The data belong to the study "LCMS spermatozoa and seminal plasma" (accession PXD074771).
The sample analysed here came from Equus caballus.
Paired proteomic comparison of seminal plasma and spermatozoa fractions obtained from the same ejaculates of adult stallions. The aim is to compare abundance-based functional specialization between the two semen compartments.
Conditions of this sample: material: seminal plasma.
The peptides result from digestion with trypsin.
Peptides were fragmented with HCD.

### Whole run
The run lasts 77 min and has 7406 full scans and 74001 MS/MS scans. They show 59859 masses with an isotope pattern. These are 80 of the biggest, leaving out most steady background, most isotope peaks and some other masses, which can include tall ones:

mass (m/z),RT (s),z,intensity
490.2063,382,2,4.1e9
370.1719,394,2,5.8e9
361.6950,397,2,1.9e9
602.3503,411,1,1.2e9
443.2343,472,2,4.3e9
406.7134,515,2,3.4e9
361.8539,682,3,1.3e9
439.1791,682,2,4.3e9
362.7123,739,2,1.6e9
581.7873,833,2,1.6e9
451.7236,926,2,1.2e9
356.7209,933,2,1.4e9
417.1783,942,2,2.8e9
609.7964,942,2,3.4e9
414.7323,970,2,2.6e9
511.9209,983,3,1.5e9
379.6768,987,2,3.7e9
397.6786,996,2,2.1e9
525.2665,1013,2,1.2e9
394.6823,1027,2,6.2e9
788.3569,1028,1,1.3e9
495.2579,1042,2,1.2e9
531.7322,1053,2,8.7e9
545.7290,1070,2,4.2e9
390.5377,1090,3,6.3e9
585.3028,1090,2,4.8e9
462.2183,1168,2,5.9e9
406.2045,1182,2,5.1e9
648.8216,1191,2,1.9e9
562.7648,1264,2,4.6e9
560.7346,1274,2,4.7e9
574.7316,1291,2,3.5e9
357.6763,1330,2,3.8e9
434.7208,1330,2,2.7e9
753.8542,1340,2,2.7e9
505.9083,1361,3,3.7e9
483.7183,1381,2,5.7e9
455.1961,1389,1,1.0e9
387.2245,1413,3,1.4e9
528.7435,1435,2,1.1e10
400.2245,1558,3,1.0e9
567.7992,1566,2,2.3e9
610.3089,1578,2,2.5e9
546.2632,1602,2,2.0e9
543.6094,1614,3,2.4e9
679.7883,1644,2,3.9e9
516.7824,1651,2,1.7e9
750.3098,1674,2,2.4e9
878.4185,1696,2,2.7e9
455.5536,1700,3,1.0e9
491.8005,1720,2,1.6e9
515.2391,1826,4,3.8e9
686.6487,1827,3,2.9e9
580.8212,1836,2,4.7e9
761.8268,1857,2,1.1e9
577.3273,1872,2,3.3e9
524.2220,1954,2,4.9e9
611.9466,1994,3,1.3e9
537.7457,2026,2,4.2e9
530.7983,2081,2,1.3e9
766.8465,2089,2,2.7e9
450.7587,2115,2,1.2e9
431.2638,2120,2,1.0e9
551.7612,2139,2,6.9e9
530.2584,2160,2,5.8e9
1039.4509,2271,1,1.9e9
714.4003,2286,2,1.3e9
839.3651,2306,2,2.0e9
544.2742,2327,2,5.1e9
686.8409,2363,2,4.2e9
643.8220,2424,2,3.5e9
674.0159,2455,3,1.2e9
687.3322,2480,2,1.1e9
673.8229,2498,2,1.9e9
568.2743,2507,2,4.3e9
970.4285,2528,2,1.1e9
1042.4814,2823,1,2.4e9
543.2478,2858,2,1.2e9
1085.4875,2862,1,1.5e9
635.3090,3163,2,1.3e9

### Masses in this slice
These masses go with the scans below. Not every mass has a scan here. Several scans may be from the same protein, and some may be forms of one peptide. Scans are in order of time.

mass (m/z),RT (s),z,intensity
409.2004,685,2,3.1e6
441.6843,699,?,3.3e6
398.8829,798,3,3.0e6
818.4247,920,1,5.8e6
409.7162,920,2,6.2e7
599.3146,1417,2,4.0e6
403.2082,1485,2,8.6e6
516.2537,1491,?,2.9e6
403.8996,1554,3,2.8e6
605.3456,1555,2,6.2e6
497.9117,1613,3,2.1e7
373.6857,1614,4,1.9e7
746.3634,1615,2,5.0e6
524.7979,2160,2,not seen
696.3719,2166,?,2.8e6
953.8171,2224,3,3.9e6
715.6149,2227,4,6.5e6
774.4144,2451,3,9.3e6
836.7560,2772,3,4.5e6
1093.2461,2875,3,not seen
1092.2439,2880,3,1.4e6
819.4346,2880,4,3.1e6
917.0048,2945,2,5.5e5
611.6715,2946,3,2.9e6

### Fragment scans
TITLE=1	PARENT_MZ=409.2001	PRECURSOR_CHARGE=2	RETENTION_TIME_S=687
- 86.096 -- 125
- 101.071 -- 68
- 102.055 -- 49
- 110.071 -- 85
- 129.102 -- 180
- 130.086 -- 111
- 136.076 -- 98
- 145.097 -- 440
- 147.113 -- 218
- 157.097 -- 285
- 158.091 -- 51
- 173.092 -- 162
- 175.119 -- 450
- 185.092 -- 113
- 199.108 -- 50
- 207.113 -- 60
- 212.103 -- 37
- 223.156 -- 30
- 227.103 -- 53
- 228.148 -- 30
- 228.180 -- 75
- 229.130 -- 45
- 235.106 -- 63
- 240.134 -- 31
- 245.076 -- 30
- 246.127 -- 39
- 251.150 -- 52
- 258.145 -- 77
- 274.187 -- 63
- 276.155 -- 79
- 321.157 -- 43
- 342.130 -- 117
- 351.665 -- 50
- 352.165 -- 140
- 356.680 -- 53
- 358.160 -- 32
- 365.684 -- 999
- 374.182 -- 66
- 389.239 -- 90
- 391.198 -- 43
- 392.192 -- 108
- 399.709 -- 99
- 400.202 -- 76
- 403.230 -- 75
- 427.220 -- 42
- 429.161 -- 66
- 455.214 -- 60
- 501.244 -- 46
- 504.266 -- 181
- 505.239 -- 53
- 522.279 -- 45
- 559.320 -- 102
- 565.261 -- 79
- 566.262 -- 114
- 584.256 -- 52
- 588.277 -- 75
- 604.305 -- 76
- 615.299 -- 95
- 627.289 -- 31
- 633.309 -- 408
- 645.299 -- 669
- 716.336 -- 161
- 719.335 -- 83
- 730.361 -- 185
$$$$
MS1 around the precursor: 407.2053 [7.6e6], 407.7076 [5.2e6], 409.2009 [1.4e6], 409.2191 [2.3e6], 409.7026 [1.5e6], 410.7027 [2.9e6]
Sequences that fit:
1) SPEDIEK [firm, 99%]
Protein: Glucose-6-phosphate isomerase (GPI, A0A9L0SXU9)
Labelled peaks:
* 147.113 = y1
* 276.155 = y2
* 389.239 = y3
* 504.266 = y4
* 633.309 = y5
* 730.361 = y6
* 365.684 = y6 2+
* 185.092 = b2
* 429.161 = b4
* 129.102 = y1-H2O
* 130.086 = y1-NH3
* 258.145 = y2-H2O
* 615.299 = y5-H2O
* 356.680 = y6-H2O 2+
* 157.097 = a2
* 199.108 = PE-CO internal
* 227.103 = PE internal
* 245.076 = ED internal
* 342.130 = PED internal
* 358.160 = EDI internal
* 455.214 = PEDI internal
* 584.256 = PEDIE internal
* 86.096 = imm. L/I
* 102.055 = imm. E
Likely co-fragmented peptide: TAGSYYR [z=2] - b2 173.092, y1 175.119, y3 501.244, y4 588.277, y5 645.299, y6 716.336

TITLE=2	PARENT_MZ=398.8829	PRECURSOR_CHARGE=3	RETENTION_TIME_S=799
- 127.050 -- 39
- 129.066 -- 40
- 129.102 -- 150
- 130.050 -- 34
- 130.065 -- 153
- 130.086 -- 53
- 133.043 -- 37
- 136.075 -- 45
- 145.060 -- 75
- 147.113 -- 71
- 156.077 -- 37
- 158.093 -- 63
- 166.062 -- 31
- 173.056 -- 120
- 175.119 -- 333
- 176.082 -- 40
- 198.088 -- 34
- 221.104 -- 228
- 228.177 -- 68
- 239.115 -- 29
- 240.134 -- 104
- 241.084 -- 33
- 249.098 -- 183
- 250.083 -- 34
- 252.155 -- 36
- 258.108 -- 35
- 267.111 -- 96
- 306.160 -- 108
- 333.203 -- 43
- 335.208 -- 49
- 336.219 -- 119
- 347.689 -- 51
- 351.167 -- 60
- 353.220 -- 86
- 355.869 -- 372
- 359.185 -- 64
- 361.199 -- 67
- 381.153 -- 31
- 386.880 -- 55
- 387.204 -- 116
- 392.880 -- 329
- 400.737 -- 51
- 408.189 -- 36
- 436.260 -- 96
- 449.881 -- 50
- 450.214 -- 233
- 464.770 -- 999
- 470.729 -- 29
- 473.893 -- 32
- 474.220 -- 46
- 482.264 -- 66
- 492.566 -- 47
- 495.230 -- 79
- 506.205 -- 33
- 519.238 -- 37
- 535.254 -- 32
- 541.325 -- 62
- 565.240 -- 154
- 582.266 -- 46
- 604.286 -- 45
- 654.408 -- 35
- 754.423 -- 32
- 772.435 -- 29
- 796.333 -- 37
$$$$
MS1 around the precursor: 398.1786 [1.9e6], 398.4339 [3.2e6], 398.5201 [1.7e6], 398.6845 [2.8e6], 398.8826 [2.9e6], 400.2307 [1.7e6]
Sequences that fit:
1) EHGAELNLRR [firm, 99%]
Protein: Glucose-6-phosphate isomerase (GPI, A0A9L0SXU9)
Labelled peaks:
* 175.119 = y1
* 336.219 = y5 2+
* 400.737 = y6 2+
* 436.260 = y7 2+
* 464.770 = y8 2+
* 355.869 = y9 3+
* 267.111 = b2
* 198.088 = b4 2+
* 158.093 = y1-NH3
* 541.325 = y4-NH3
* 654.408 = y5-NH3
* 249.098 = b2-H2O
* 506.205 = b5-H2O
* 239.115 = a2
* 392.880 = parent-H2O 3+
* 129.066 = GA internal
* 258.108 = GAE internal

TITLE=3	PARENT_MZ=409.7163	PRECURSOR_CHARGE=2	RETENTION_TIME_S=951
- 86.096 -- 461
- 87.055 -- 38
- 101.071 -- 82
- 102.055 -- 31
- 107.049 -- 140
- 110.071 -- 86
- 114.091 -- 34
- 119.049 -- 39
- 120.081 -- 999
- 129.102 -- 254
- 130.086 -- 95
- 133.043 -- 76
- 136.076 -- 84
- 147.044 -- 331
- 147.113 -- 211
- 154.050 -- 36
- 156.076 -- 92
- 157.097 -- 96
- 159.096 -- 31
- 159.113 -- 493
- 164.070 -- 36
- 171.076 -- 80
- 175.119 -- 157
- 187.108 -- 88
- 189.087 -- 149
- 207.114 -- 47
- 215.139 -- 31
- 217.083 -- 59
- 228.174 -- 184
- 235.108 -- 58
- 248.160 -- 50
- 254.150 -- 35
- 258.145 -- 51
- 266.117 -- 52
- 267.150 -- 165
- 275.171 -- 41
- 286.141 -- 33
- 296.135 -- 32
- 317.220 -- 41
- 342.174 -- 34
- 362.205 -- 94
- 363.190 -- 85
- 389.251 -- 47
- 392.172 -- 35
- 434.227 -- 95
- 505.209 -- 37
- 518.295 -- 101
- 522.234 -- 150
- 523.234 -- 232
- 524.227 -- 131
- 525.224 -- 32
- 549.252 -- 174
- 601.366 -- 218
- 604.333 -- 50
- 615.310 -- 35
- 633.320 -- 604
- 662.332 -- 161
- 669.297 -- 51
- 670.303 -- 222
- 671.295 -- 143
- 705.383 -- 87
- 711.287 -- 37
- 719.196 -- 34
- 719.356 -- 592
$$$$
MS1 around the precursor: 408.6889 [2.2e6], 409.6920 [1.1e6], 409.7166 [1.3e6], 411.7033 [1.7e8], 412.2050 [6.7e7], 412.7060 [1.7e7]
Sequences that fit:
1) VGLDASEK [firm, 99%]
Protein: Glucosylceramidase (GBA1, F6WDY8)
Labelled peaks:
* 147.113 = y1
* 363.190 = y3
* 434.227 = y4
* 549.252 = y5
* 662.332 = y6
* 719.356 = y7
* 157.097 = b2
* 130.086 = y1-NH3
* 258.145 = y2-H2O
* 129.102 = a2
* 286.141 = GLD internal
* 86.096 = imm. L/I
* 102.055 = imm. E

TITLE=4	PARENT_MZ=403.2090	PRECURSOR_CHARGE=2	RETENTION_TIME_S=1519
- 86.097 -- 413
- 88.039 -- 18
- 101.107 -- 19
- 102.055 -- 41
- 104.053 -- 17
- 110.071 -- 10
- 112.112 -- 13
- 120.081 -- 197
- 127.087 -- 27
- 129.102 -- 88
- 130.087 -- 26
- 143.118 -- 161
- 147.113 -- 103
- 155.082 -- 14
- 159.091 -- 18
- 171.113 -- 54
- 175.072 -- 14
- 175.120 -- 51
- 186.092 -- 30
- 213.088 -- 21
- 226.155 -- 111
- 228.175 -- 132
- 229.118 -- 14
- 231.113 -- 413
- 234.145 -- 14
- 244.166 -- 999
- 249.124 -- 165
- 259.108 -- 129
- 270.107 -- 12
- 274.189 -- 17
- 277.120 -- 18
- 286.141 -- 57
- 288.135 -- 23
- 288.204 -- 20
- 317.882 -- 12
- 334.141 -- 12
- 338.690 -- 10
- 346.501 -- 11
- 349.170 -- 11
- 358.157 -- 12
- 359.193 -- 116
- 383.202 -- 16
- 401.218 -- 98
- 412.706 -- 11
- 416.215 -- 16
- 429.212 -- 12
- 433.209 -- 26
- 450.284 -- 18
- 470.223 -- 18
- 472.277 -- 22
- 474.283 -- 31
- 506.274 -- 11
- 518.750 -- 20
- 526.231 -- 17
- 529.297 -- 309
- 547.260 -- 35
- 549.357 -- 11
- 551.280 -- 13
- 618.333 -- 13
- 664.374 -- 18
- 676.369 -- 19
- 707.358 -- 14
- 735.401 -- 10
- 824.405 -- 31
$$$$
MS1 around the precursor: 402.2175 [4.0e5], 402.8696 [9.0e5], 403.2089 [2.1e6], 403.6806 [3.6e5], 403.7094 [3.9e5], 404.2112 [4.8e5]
Sequences that fit:
1) EFGIDPK [firm, 99%]
Protein: Glucose-6-phosphate isomerase (GPI, A0A9L0SXU9)
Labelled peaks:
* 147.113 = y1
* 244.166 = y2
* 359.193 = y3
* 472.277 = y4
* 529.297 = y5
* 676.369 = y6
* 338.690 = y6 2+
* 277.120 = b2
* 334.141 = b3
* 129.102 = y1-H2O
* 130.087 = y1-NH3
* 226.155 = y2-H2O
* 259.108 = b2-H2O
* 429.212 = b4-H2O
* 102.055 = a1
* 249.124 = a2
* 143.118 = GI-CO internal
* 171.113 = GI internal
* 213.088 = DP internal
* 229.118 = ID internal
* 286.141 = GID internal
* 433.209 = FGID internal
* 86.097 = imm. L/I
* 88.039 = imm. D
* 101.107 = imm. K
* 120.081 = imm. F

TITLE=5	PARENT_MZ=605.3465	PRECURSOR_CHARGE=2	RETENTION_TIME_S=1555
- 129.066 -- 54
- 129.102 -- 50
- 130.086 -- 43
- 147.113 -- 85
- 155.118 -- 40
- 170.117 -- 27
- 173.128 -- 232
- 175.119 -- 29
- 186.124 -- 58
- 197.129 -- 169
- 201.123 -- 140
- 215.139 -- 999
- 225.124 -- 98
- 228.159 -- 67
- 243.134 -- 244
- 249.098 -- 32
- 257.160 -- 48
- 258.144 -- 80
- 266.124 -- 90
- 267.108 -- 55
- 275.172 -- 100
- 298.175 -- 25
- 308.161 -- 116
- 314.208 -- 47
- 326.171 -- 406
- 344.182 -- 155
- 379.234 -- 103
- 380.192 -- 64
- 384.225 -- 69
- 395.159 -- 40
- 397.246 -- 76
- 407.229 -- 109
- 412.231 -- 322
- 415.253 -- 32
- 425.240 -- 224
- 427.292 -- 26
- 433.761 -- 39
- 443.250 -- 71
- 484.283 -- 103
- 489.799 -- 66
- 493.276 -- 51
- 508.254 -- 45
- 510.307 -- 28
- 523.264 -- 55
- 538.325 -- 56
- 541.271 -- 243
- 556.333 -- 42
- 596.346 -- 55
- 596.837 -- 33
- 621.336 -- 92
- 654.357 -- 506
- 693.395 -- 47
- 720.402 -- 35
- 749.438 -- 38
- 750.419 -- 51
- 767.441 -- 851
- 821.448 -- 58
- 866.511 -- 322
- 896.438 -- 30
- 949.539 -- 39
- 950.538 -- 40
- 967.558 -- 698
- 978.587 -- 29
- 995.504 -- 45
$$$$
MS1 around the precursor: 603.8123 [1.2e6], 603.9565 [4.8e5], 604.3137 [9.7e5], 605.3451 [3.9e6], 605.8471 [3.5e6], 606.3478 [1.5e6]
Sequences that fit:
1) EITVLLEHQK [firm, 99%]
Protein: Desmocollin 3 (DSC3, A0A9L0T782)
Labelled peaks:
* 147.113 = y1
* 275.172 = y2
* 412.231 = y3
* 541.271 = y4
* 654.357 = y5
* 767.441 = y6
* 384.225 = y6 2+
* 866.511 = y7
* 433.761 = y7 2+
* 967.558 = y8
* 484.283 = y8 2+
* 243.134 = b2
* 344.182 = b3
* 443.250 = b4
* 556.333 = b5
* 129.102 = y1-H2O
* 130.086 = y1-NH3
* 257.160 = y2-H2O
* 258.144 = y2-NH3
* 523.264 = y4-H2O
* 749.438 = y6-H2O
* 750.419 = y6-NH3
* 949.539 = y8-H2O
* 950.538 = y8-NH3
* 225.124 = b2-H2O
* 326.171 = b3-H2O
* 425.240 = b4-H2O
* 538.325 = b5-H2O
* 215.139 = a2
* 415.253 = a4
* 596.346 = parent-H2O 2+
* 596.837 = parent-NH3 2+
* 173.128 = TV-CO internal
* 201.123 = TV internal
* 249.098 = EH-H2O internal
* 266.124 = HQ internal
* 267.108 = EH internal
* 314.208 = ITV internal
* 380.192 = LEH internal
* 427.292 = ITVL internal
* 493.276 = LLEH internal
* 508.254 = LEHQ internal

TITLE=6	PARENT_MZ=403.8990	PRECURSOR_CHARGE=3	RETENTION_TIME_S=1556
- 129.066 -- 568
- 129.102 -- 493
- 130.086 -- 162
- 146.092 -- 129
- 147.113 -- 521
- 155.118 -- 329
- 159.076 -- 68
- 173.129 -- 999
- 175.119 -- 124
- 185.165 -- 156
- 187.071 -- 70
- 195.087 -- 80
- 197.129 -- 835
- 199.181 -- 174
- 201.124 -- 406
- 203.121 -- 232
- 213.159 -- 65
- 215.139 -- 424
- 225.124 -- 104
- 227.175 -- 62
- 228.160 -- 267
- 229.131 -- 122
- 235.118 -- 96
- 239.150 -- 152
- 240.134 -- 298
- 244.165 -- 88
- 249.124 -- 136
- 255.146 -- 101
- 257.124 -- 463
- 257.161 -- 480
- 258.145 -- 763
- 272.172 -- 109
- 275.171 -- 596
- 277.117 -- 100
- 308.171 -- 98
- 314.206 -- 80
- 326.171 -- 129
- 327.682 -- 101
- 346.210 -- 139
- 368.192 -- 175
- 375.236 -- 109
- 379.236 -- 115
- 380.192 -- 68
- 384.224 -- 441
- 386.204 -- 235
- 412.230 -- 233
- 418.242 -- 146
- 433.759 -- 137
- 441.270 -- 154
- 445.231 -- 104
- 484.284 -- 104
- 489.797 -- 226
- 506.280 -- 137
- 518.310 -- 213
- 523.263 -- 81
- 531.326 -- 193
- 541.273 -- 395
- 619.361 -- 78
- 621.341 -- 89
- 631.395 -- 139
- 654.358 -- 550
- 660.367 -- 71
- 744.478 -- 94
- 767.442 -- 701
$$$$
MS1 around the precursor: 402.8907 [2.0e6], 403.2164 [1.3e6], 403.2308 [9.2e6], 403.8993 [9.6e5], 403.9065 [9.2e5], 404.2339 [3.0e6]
The same neutral mass as scan 5, at another charge and at about the same time. The peaks in common include that scan's y2, y3, y4, y5, y6, y6 2+, y7 2+ and y8 2+.
Sequences that fit:
1) EITVLLEHQK [firm, 99%]
Protein: Desmocollin 3 (DSC3, A0A9L0T782)
Labelled peaks:
* 147.113 = y1
* 275.171 = y2
* 412.230 = y3
* 541.273 = y4
* 654.358 = y5
* 327.682 = y5 2+
* 767.442 = y6
* 384.224 = y6 2+
* 433.759 = y7 2+
* 484.284 = y8 2+
* 129.102 = y1-H2O
* 130.086 = y1-NH3
* 257.161 = y2-H2O
* 258.145 = y2-NH3
* 523.263 = y4-H2O
* 225.124 = b2-H2O
* 326.171 = b3-H2O
* 215.139 = a2
* 314.206 = ITV internal
* 380.192 = LEH internal
Likely co-fragmented peptide: GHLHMLFVPR [z=3] - y1 175.119, b2 195.087, y2 272.172, b3 308.171, b4 445.231, y4 518.310, y5 631.395

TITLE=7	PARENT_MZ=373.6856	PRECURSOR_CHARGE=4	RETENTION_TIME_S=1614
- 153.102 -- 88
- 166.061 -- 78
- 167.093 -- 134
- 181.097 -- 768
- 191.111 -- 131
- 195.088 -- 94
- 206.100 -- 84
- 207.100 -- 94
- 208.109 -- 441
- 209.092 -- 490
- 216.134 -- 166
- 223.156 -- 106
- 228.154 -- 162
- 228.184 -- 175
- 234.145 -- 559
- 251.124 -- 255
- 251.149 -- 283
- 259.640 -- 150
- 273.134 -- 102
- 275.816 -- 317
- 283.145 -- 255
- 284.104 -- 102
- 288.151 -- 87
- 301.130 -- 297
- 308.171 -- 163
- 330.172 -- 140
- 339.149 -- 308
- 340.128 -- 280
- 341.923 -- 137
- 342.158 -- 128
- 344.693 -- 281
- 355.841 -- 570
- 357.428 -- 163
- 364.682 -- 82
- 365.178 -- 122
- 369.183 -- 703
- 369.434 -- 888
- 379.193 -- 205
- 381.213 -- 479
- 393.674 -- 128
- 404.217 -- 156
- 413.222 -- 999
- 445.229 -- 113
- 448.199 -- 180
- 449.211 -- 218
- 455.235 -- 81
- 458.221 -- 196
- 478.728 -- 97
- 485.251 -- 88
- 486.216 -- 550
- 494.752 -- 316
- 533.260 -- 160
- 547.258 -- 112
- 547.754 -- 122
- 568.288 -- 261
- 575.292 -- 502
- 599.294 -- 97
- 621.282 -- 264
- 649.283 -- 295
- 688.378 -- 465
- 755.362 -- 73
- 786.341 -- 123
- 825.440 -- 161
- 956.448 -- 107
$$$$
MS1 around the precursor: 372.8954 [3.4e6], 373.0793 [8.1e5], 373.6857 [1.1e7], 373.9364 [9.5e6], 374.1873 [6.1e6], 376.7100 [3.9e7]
Sequences that fit:
1) QPMFYHLGHFSK [firm, 99%]
Protein: Glucosylceramidase (GBA1, F6WDY8)
Labelled peaks:
* 234.145 = y2
* 381.213 = y3
* 191.111 = y3 2+
* 259.640 = y4 2+
* 575.292 = y5
* 288.151 = y5 2+
* 688.378 = y6
* 344.693 = y6 2+
* 825.440 = y7
* 413.222 = y7 2+
* 275.816 = y7 3+
* 494.752 = y8 2+
* 330.172 = y8 3+
* 568.288 = y9 2+
* 379.193 = y9 3+
* 449.211 = b11 3+
* 216.134 = y2-H2O
* 251.124 = y4-NH3 2+
* 404.217 = y7-H2O 2+
* 208.109 = b2-H2O
* 209.092 = b2-NH3
* 339.149 = b3-H2O
* 340.128 = b3-NH3
* 486.216 = b4-H2O
* 649.283 = b5-H2O
* 786.341 = b6-H2O
* 393.674 = b6-H2O 2+
* 956.448 = b8-H2O
* 478.728 = b8-H2O 2+
* 547.258 = b9-H2O 2+
* 547.754 = b9-NH3 2+
* 621.282 = b10-NH3 2+
* 369.183 = parent-H2O 4+
* 369.434 = parent-NH3 4+
* 167.093 = GH-CO internal
* 195.088 = GH internal
* 223.156 = HL-CO internal
* 251.149 = HL internal
* 273.134 = YH-CO internal
* 301.130 = YH internal
* 308.171 = HLG internal
* 342.158 = GHF internal
* 445.229 = HLGH internal
* 448.199 = FYH internal

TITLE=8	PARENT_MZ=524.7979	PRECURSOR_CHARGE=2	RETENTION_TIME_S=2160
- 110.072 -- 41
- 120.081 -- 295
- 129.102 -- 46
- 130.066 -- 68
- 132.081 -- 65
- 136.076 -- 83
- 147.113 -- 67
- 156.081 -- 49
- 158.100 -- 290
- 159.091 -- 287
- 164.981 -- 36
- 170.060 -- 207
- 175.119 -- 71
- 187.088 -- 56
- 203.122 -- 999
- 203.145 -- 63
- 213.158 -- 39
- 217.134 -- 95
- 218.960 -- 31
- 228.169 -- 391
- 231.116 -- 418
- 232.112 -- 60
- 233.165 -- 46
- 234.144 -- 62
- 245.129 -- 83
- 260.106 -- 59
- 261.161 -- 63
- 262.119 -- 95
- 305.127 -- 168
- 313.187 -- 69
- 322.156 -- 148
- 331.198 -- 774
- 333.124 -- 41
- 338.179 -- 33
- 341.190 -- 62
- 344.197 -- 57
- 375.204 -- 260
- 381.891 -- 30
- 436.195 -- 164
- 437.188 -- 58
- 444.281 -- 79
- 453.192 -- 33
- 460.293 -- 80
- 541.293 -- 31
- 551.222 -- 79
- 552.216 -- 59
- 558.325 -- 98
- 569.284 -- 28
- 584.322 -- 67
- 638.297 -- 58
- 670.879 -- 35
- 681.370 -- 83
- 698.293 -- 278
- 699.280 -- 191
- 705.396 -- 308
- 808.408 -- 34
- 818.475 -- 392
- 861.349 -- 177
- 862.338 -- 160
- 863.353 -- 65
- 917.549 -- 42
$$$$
Sequences that fit:
1) MVIFNIPSK [firm, 99%]
Protein: Desmocollin 3 (DSC3, A0A9L0T782)
Labelled peaks:
* 147.113 = y1
* 234.144 = y2
* 331.198 = y3
* 444.281 = y4
* 558.325 = y5
* 705.396 = y6
* 818.475 = y7
* 917.549 = y8
* 231.116 = b2
* 344.197 = b3
* 129.102 = y1-H2O
* 313.187 = y3-H2O
* 541.293 = y5-NH3
* 203.122 = a2
* 213.158 = VI internal
* 233.165 = IF-CO internal
* 261.161 = IF internal
* 262.119 = FN internal
* 375.204 = IFN internal
* 120.081 = imm. F

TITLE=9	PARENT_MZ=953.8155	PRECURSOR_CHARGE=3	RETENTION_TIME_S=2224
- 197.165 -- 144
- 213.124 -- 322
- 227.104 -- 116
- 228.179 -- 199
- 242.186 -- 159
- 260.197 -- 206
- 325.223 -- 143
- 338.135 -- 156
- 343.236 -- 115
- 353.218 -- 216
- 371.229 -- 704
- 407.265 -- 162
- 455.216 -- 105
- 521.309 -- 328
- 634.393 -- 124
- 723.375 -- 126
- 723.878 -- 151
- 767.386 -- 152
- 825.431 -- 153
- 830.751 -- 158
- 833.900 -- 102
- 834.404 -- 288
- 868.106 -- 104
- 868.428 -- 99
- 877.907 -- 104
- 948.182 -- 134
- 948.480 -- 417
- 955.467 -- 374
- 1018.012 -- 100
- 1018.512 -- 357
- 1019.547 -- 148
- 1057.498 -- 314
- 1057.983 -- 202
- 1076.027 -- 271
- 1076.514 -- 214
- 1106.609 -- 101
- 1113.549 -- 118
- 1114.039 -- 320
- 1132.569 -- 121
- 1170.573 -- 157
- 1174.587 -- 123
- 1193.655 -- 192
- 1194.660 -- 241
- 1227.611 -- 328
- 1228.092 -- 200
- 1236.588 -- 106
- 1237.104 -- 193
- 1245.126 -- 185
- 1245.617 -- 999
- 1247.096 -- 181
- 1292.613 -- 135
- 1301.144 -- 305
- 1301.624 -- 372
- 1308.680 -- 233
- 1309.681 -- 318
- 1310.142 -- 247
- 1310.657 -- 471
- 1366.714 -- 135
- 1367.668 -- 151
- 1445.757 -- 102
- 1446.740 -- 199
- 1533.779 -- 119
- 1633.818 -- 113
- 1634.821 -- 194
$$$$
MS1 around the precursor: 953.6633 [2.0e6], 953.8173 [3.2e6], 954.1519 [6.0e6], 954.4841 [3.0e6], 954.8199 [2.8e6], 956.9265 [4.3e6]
Sequences that fit:
1) KIEPELDGSSAVTSHDSSTNGLINFIK [good, 90%]
Protein: Glucose-6-phosphate isomerase (GPI, A0A9L0SXU9)
Labelled peaks:
* 260.197 = y2
* 407.265 = y3
* 521.309 = y4
* 634.393 = y5
* 1193.655 = y11
* 1308.680 = y12
* 723.375 = y13 2+
* 1633.818 = y15
* 1018.012 = y20 2+
* 242.186 = b2
* 371.229 = b3
* 825.431 = b7
* 833.900 = b16 2+
* 1236.588 = y24-NH3 2+
* 353.218 = b3-H2O
* 1310.657 = b13-NH3
* 767.386 = b15-H2O 2+
* 343.236 = a3
* 455.216 = PELD internal
* 723.878 = y13 2+ M+1
* 1194.660 = y11 M+1
* 1309.681 = y12 M+1
* 1634.821 = y15 M+1

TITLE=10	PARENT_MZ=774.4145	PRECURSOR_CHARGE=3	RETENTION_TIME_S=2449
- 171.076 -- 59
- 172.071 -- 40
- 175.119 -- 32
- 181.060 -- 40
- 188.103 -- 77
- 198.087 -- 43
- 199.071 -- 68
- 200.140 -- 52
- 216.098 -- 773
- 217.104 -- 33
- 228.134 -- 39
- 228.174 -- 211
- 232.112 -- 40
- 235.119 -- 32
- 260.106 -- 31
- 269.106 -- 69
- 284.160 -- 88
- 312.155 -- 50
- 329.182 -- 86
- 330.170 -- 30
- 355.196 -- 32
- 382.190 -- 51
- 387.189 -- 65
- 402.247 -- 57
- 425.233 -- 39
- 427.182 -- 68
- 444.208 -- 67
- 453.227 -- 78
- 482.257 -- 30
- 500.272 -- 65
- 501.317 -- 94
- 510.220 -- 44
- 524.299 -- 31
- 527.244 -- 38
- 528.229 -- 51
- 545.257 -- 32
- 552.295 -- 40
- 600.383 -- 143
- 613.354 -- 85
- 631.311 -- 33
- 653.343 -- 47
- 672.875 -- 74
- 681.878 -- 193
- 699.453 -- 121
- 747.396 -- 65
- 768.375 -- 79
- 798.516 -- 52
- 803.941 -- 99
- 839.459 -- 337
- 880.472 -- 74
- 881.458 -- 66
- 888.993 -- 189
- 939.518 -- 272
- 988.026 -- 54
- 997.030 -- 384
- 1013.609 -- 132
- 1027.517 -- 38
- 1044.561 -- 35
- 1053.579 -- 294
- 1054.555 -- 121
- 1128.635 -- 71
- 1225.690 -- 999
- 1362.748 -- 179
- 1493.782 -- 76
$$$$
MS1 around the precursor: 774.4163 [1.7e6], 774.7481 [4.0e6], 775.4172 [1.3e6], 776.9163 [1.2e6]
Sequences that fit:
1) TNLDTVALMHPDGSAVVVVLNR [firm, 99%]
Protein: Glucosylceramidase (GBA1, F6WDY8)
Labelled peaks:
* 175.119 = y1
* 402.247 = y3
* 501.317 = y4
* 600.383 = y5
* 699.453 = y6
* 798.516 = y7
* 1013.609 = y10
* 1128.635 = y11
* 1225.690 = y12
* 613.354 = y12 2+
* 1362.748 = y13
* 681.878 = y13 2+
* 1493.782 = y14
* 747.396 = y14 2+
* 803.941 = y15 2+
* 839.459 = y16 2+
* 888.993 = y17 2+
* 939.518 = y18 2+
* 997.030 = y19 2+
* 1053.579 = y20 2+
* 216.098 = b2
* 329.182 = b3
* 444.208 = b4
* 545.257 = b5
* 672.875 = y13-H2O 2+
* 880.472 = y17-NH3 2+
* 988.026 = y19-H2O 2+
* 1044.561 = y20-H2O 2+
* 198.087 = b2-H2O
* 199.071 = b2-NH3
* 312.155 = b3-NH3
* 427.182 = b4-NH3
* 527.244 = b5-H2O
* 528.229 = b5-NH3
* 188.103 = a2
* 200.140 = NL-CO internal
* 228.134 = NL internal
* 235.119 = HP internal
* 269.106 = MH internal
* 382.190 = LMH internal
* 387.189 = DTVA internal
* 453.227 = ALMH internal

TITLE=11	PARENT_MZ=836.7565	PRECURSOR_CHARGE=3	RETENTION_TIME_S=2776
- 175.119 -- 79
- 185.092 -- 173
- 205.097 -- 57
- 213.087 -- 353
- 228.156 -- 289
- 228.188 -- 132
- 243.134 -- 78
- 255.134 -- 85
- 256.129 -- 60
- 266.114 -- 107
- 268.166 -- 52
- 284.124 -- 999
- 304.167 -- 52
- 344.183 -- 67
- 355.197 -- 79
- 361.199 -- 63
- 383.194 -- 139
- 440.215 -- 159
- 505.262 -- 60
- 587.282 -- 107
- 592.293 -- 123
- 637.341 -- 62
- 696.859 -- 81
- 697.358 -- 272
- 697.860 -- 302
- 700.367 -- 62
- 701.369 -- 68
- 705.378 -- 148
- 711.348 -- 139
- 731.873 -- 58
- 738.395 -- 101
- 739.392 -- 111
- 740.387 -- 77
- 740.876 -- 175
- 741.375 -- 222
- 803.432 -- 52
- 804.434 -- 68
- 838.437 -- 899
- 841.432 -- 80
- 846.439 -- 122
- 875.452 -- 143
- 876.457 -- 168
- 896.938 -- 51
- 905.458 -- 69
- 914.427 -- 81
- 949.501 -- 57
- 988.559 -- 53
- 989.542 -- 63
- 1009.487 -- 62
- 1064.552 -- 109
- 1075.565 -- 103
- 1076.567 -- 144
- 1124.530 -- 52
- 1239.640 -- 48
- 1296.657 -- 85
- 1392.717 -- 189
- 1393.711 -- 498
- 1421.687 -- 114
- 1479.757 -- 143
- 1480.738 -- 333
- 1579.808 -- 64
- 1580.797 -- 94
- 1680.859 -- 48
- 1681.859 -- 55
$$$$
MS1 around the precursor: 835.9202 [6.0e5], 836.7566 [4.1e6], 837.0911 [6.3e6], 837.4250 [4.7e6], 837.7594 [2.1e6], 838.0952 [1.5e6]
Sequences that fit:
1) DPAVGFLETVSPGYSIHTYLWR [firm, 99%]
Protein: Glucosylceramidase (GBA1, F6WDY8)
Labelled peaks:
* 175.119 = y1
* 361.199 = y2
* 637.341 = y4
* 738.395 = y5
* 875.452 = y6
* 1075.565 = y8
* 1392.717 = y11
* 696.859 = y11 2+
* 213.087 = b2
* 284.124 = b3
* 383.194 = b4
* 440.215 = b5
* 587.282 = b6
* 700.367 = b7
* 266.114 = b3-H2O
* 185.092 = a2
* 256.129 = a3
* 355.197 = a4
* 268.166 = PAV internal
* 304.167 = VGF internal
* 344.183 = LET internal

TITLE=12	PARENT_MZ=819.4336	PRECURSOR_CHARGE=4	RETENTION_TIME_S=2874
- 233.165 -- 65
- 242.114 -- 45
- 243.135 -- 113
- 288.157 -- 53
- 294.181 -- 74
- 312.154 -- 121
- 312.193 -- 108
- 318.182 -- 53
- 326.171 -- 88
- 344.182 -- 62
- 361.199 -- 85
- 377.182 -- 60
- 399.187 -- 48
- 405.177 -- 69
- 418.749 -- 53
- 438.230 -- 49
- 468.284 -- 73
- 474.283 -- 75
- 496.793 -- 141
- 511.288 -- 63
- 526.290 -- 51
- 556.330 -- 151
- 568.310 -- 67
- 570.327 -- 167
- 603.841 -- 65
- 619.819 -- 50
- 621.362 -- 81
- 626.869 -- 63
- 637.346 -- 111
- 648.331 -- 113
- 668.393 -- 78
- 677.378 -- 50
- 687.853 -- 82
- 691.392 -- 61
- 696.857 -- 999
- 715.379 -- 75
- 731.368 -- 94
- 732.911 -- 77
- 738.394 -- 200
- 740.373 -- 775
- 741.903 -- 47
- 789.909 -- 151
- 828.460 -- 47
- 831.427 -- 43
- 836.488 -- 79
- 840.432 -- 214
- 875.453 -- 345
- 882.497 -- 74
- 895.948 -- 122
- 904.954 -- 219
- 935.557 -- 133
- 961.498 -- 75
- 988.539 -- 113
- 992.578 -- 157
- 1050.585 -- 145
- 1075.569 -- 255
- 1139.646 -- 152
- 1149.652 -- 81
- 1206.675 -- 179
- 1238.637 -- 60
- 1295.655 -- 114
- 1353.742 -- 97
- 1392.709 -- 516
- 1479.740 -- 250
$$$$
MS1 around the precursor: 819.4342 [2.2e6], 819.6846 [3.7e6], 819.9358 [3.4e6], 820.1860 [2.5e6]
Against scan 11, the neutral mass is about 766.46 Da heavier. Recurring here: scan 11's y2, y4, y5, y6, y8, y11 and y11 2+. Shifted by that mass: that scan's b3 to 1050.585 (b10 here), b4 to 1149.652 (b11 here), b5 to 1206.675 (b12 here), b6 to 1353.742 (b13 here).
Sequences that fit:
1) DVPLTIKDPAVGFLETVSPGYSIHTYLWR [firm, 99%]
Protein: Glucosylceramidase (GBA1, F6WDY8)
Labelled peaks:
* 361.199 = y2
* 474.283 = y3
* 637.346 = y4
* 738.394 = y5
* 875.453 = y6
* 438.230 = y6 2+
* 988.539 = y7
* 1075.569 = y8
* 1238.637 = y9
* 619.819 = y9 2+
* 1295.655 = y10
* 648.331 = y10 2+
* 1392.709 = y11
* 696.857 = y11 2+
* 1479.740 = y12
* 740.373 = y12 2+
* 789.909 = y13 2+
* 840.432 = y14 2+
* 904.954 = y15 2+
* 961.498 = y16 2+
* 312.154 = b3
* 526.290 = b5
* 882.497 = b8
* 1050.585 = b10
* 1149.652 = b11
* 1206.675 = b12
* 603.841 = b12 2+
* 1353.742 = b13
* 677.378 = b13 2+
* 687.853 = y11-H2O 2+
* 731.368 = y12-H2O 2+
* 831.427 = y14-H2O 2+
* 895.948 = y15-H2O 2+
* 621.362 = b6-H2O
* 242.114 = SPG internal
* 243.135 = LE internal
* 288.157 = TVS internal
* 294.181 = PLT-H2O internal
* 312.193 = PLT internal
* 318.182 = GFL internal
* 326.171 = LET-H2O internal
* 344.182 = LET internal
* 405.177 = SPGY internal

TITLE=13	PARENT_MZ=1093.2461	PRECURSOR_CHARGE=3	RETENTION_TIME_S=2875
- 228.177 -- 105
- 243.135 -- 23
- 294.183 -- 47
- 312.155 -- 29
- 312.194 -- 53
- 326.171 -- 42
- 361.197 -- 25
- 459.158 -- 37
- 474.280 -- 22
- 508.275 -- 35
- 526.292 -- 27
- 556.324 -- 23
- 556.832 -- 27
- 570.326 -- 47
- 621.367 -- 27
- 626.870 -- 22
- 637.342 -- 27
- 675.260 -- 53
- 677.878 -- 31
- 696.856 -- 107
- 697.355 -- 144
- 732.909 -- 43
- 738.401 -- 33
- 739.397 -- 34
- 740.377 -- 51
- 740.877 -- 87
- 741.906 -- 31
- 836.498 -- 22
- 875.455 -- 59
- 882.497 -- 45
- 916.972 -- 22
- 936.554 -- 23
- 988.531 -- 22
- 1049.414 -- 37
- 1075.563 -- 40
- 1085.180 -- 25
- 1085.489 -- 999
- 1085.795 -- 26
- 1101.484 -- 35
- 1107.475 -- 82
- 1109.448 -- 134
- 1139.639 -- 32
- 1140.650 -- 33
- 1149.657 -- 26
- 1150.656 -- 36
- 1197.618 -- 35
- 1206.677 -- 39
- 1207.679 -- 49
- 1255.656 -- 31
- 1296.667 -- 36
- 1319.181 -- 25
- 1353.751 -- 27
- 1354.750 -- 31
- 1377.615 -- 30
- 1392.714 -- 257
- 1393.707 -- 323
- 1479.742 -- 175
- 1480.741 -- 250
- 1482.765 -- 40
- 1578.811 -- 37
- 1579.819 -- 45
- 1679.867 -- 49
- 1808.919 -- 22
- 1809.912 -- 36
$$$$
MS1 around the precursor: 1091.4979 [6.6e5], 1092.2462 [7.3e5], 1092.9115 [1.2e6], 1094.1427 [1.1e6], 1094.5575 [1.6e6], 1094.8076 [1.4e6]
Sequences that fit:
1) DVPLTIKDPAVGFLETVSPGYSIHTYLWR with an M+3 precursor [firm, 99%]
Protein: Glucosylceramidase (GBA1, F6WDY8)
Labelled peaks:
* 361.197 = y2
* 474.280 = y3
* 637.342 = y4
* 738.401 = y5
* 875.455 = y6
* 988.531 = y7
* 1075.563 = y8
* 1392.714 = y11
* 696.856 = y11 2+
* 1479.742 = y12
* 740.377 = y12 2+
* 1578.811 = y13
* 1679.867 = y14
* 1808.919 = y15
* 312.155 = b3
* 526.292 = b5
* 882.497 = b8
* 1149.657 = b11
* 1206.677 = b12
* 1353.751 = b13
* 508.275 = b5-H2O
* 621.367 = b6-H2O
* 294.183 = PLT-H2O internal
* 312.194 = PLT internal
* 697.355 = y11 2+ M+1
* 740.877 = y12 2+ M+1
* 1150.656 = b11 M+1
* 1207.679 = b12 M+1
* 1354.750 = b13 M+1
* 1393.707 = y11 M+1
* 1480.741 = y12 M+1
* 1579.819 = y13 M+1
* 1809.912 = y15 M+1

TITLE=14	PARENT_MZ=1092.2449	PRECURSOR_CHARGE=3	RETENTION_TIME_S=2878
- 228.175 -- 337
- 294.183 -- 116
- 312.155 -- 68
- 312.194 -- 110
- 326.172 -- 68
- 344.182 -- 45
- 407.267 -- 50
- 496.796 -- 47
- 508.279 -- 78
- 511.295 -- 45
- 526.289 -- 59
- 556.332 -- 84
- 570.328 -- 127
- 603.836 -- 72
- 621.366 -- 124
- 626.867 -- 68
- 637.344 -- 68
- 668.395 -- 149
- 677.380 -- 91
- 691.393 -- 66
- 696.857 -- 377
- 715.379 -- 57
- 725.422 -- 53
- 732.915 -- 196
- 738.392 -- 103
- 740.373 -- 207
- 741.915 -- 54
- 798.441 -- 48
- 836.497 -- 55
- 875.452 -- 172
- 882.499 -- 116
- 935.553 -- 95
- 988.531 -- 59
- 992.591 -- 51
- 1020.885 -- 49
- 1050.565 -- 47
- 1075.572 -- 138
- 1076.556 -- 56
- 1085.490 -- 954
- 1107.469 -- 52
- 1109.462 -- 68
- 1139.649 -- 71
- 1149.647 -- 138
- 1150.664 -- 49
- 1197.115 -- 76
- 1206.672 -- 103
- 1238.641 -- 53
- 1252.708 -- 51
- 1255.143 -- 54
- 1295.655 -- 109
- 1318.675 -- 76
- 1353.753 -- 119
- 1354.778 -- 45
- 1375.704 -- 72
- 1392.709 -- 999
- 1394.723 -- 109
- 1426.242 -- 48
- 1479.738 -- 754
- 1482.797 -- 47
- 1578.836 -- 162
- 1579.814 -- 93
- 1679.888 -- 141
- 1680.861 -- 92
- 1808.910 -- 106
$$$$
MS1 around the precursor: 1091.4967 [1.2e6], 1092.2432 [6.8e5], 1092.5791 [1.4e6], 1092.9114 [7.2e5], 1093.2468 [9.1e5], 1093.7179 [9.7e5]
Same neutral mass as scan 12, at another charge and at about the same time. The peaks in common include scan 12's y7, y8, y9, y10, y11, y11 2+, y12 and y12 2+.
Sequences that fit:
1) DVPLTIKDPAVGFLETVSPGYSIHTYLWR [firm, 99%]
Protein: Glucosylceramidase (GBA1, F6WDY8)
Labelled peaks:
* 637.344 = y4
* 738.392 = y5
* 875.452 = y6
* 988.531 = y7
* 1075.572 = y8
* 1238.641 = y9
* 1295.655 = y10
* 1392.709 = y11
* 696.857 = y11 2+
* 1479.738 = y12
* 740.373 = y12 2+
* 1808.910 = y15
* 1197.115 = y21 2+
* 1318.675 = y23 2+
* 1020.885 = y27 3+
* 312.155 = b3
* 526.289 = b5
* 882.499 = b8
* 1050.565 = b10
* 1149.647 = b11
* 1206.672 = b12
* 603.836 = b12 2+
* 1353.753 = b13
* 677.380 = b13 2+
* 798.441 = b15 2+
* 1375.704 = y11-NH3
* 508.279 = b5-H2O
* 621.366 = b6-H2O
* 1679.888 = b16-NH3
* 294.183 = PLT-H2O internal
* 312.194 = PLT internal
* 326.172 = LET-H2O internal
* 344.182 = LET internal
* 668.395 = PLTIKD internal

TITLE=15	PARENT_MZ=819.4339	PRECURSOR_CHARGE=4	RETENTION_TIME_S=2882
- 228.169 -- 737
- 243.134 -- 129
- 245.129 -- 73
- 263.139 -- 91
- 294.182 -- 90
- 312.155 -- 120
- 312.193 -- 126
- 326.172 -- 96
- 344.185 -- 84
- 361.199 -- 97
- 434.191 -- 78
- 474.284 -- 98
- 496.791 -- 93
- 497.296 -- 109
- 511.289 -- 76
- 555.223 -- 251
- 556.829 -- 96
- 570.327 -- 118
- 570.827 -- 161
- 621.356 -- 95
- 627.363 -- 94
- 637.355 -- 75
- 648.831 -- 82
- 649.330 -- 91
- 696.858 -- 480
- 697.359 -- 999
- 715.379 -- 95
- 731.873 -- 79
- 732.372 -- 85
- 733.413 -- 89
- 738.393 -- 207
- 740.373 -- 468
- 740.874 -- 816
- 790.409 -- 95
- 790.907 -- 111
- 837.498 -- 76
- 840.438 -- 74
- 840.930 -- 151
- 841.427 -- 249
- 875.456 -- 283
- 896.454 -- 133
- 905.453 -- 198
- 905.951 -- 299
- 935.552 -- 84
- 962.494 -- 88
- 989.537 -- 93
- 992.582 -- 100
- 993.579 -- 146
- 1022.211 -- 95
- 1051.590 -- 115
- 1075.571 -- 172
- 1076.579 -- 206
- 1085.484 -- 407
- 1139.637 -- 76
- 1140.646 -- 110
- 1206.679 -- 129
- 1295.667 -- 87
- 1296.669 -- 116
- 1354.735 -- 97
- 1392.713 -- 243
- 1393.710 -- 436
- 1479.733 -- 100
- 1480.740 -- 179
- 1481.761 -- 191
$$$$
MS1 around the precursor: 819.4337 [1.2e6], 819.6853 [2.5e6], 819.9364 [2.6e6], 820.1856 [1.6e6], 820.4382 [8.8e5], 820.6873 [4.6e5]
The same precursor as scan 12 and at about the same time. The peaks in common include that scan's y6, y8, y10, y11, y11 2+, y12, y12 2+ and y14 2+.
Sequences that fit:
1) DVPLTIKDPAVGFLETVSPGYSIHTYLWR [good, 90%]
Protein: Glucosylceramidase (GBA1, F6WDY8)
Labelled peaks:
* 361.199 = y2
* 474.284 = y3
* 637.355 = y4
* 738.393 = y5
* 875.456 = y6
* 1075.571 = y8
* 1295.667 = y10
* 1392.713 = y11
* 696.858 = y11 2+
* 1479.733 = y12
* 740.373 = y12 2+
* 840.438 = y14 2+
* 312.155 = b3
* 1206.679 = b12
* 731.873 = y12-NH3 2+
* 896.454 = y15-NH3 2+
* 621.356 = b6-H2O
* 294.182 = PLT-H2O internal
* 312.193 = PLT internal
* 326.172 = LET-H2O internal
* 344.185 = LET internal
* 732.372 = y12-NH3 2+ M+1
* 740.874 = y12 2+ M+1
* 1076.579 = y8 M+1
* 1296.669 = y10 M+1
* 1480.740 = y12 M+1

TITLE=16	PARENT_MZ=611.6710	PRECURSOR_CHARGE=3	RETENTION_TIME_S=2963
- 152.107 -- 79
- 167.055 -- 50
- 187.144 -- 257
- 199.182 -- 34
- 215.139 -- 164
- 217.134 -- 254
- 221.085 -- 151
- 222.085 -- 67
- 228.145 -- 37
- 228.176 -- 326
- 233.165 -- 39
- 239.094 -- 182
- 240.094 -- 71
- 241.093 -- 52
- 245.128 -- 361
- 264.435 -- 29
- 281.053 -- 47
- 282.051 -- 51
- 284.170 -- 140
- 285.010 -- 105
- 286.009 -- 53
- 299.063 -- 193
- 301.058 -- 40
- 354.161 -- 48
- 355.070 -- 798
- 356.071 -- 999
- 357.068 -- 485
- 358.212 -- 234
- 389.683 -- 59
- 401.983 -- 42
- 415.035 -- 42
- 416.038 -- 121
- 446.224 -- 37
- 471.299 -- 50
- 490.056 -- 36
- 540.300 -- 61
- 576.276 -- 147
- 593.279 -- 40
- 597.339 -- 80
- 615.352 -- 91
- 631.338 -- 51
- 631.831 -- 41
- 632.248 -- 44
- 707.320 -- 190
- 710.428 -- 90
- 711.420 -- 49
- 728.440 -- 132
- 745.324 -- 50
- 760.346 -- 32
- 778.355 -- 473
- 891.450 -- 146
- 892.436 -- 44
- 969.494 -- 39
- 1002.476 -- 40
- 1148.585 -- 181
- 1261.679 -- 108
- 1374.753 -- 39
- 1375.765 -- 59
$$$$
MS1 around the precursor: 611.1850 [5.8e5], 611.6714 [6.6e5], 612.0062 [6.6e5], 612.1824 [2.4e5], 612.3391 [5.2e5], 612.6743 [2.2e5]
Sequences that fit:
1) LTPFILGSLIAMYEHK [firm, 99%]
Protein: Glucose-6-phosphate isomerase (GPI, A0A9L0SXU9)
Labelled peaks:
* 284.170 = y2
* 576.276 = y4
* 707.320 = y5
* 354.161 = y5 2+
* 778.355 = y6
* 389.683 = y6 2+
* 891.450 = y7
* 446.224 = y7 2+
* 1148.585 = y10
* 1261.679 = y11
* 631.338 = y11 2+
* 1374.753 = y12
* 215.139 = b2
* 760.346 = y6-H2O
* 187.144 = a2
* 358.212 = PFI internal
* 471.299 = PFIL internal
* 615.352 = PFILGS internal
* 1375.765 = y12 M+1

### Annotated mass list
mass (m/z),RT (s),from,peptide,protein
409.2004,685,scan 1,SPEDIEK,GPI
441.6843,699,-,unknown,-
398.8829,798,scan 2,EHGAELNLRR,GPI
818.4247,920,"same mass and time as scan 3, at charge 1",VGLDASEK,GBA1
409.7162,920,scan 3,VGLDASEK,GBA1
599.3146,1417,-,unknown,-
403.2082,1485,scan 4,EFGIDPK,GPI
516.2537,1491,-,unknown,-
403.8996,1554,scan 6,EITVLLEHQK,DSC3
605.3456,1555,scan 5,EITVLLEHQK,DSC3
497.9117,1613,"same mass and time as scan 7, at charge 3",QPMFYHLGHFSK,GBA1
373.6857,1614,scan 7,QPMFYHLGHFSK,GBA1
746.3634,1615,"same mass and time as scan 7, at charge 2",QPMFYHLGHFSK,GBA1
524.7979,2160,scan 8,MVIFNIPSK,DSC3
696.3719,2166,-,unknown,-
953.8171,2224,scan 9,KIEPELDGSSAVTSHDSSTNGLINFIK,GPI
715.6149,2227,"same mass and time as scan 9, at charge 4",KIEPELDGSSAVTSHDSSTNGLINFIK,GPI
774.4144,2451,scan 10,TNLDTVALMHPDGSAVVVVLNR,GBA1
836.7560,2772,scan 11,DPAVGFLETVSPGYSIHTYLWR,GBA1
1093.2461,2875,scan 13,DVPLTIKDPAVGFLETVSPGYSIHTYLWR with an M+3 precursor,GBA1
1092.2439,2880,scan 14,DVPLTIKDPAVGFLETVSPGYSIHTYLWR,GBA1
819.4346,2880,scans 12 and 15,DVPLTIKDPAVGFLETVSPGYSIHTYLWR,GBA1
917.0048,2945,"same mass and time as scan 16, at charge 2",LTPFILGSLIAMYEHK,GPI
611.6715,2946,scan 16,LTPFILGSLIAMYEHK,GPI

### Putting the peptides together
- Scans 1, 2, 4, 9 and 16: 5 peptides of Glucose-6-phosphate isomerase (GPI, A0A9L0SXU9). These scans cover residues 107-116, 343-349, 543-549, 570-585 and 612-638 of its 646 residues.
- Scans 3, 7, 10, 11, 12, 13, 14 and 15: 5 peptides of Glucosylceramidase (GBA1, F6WDY8). These scans cover residues 505-516, 525-554 and 558-586 of its 588 residues.
- Scans 5, 6 and 8: 2 peptides of Desmocollin 3 (DSC3, A0A9L0T782). These scans cover residues 33-41 and 107-116 of its 896 residues.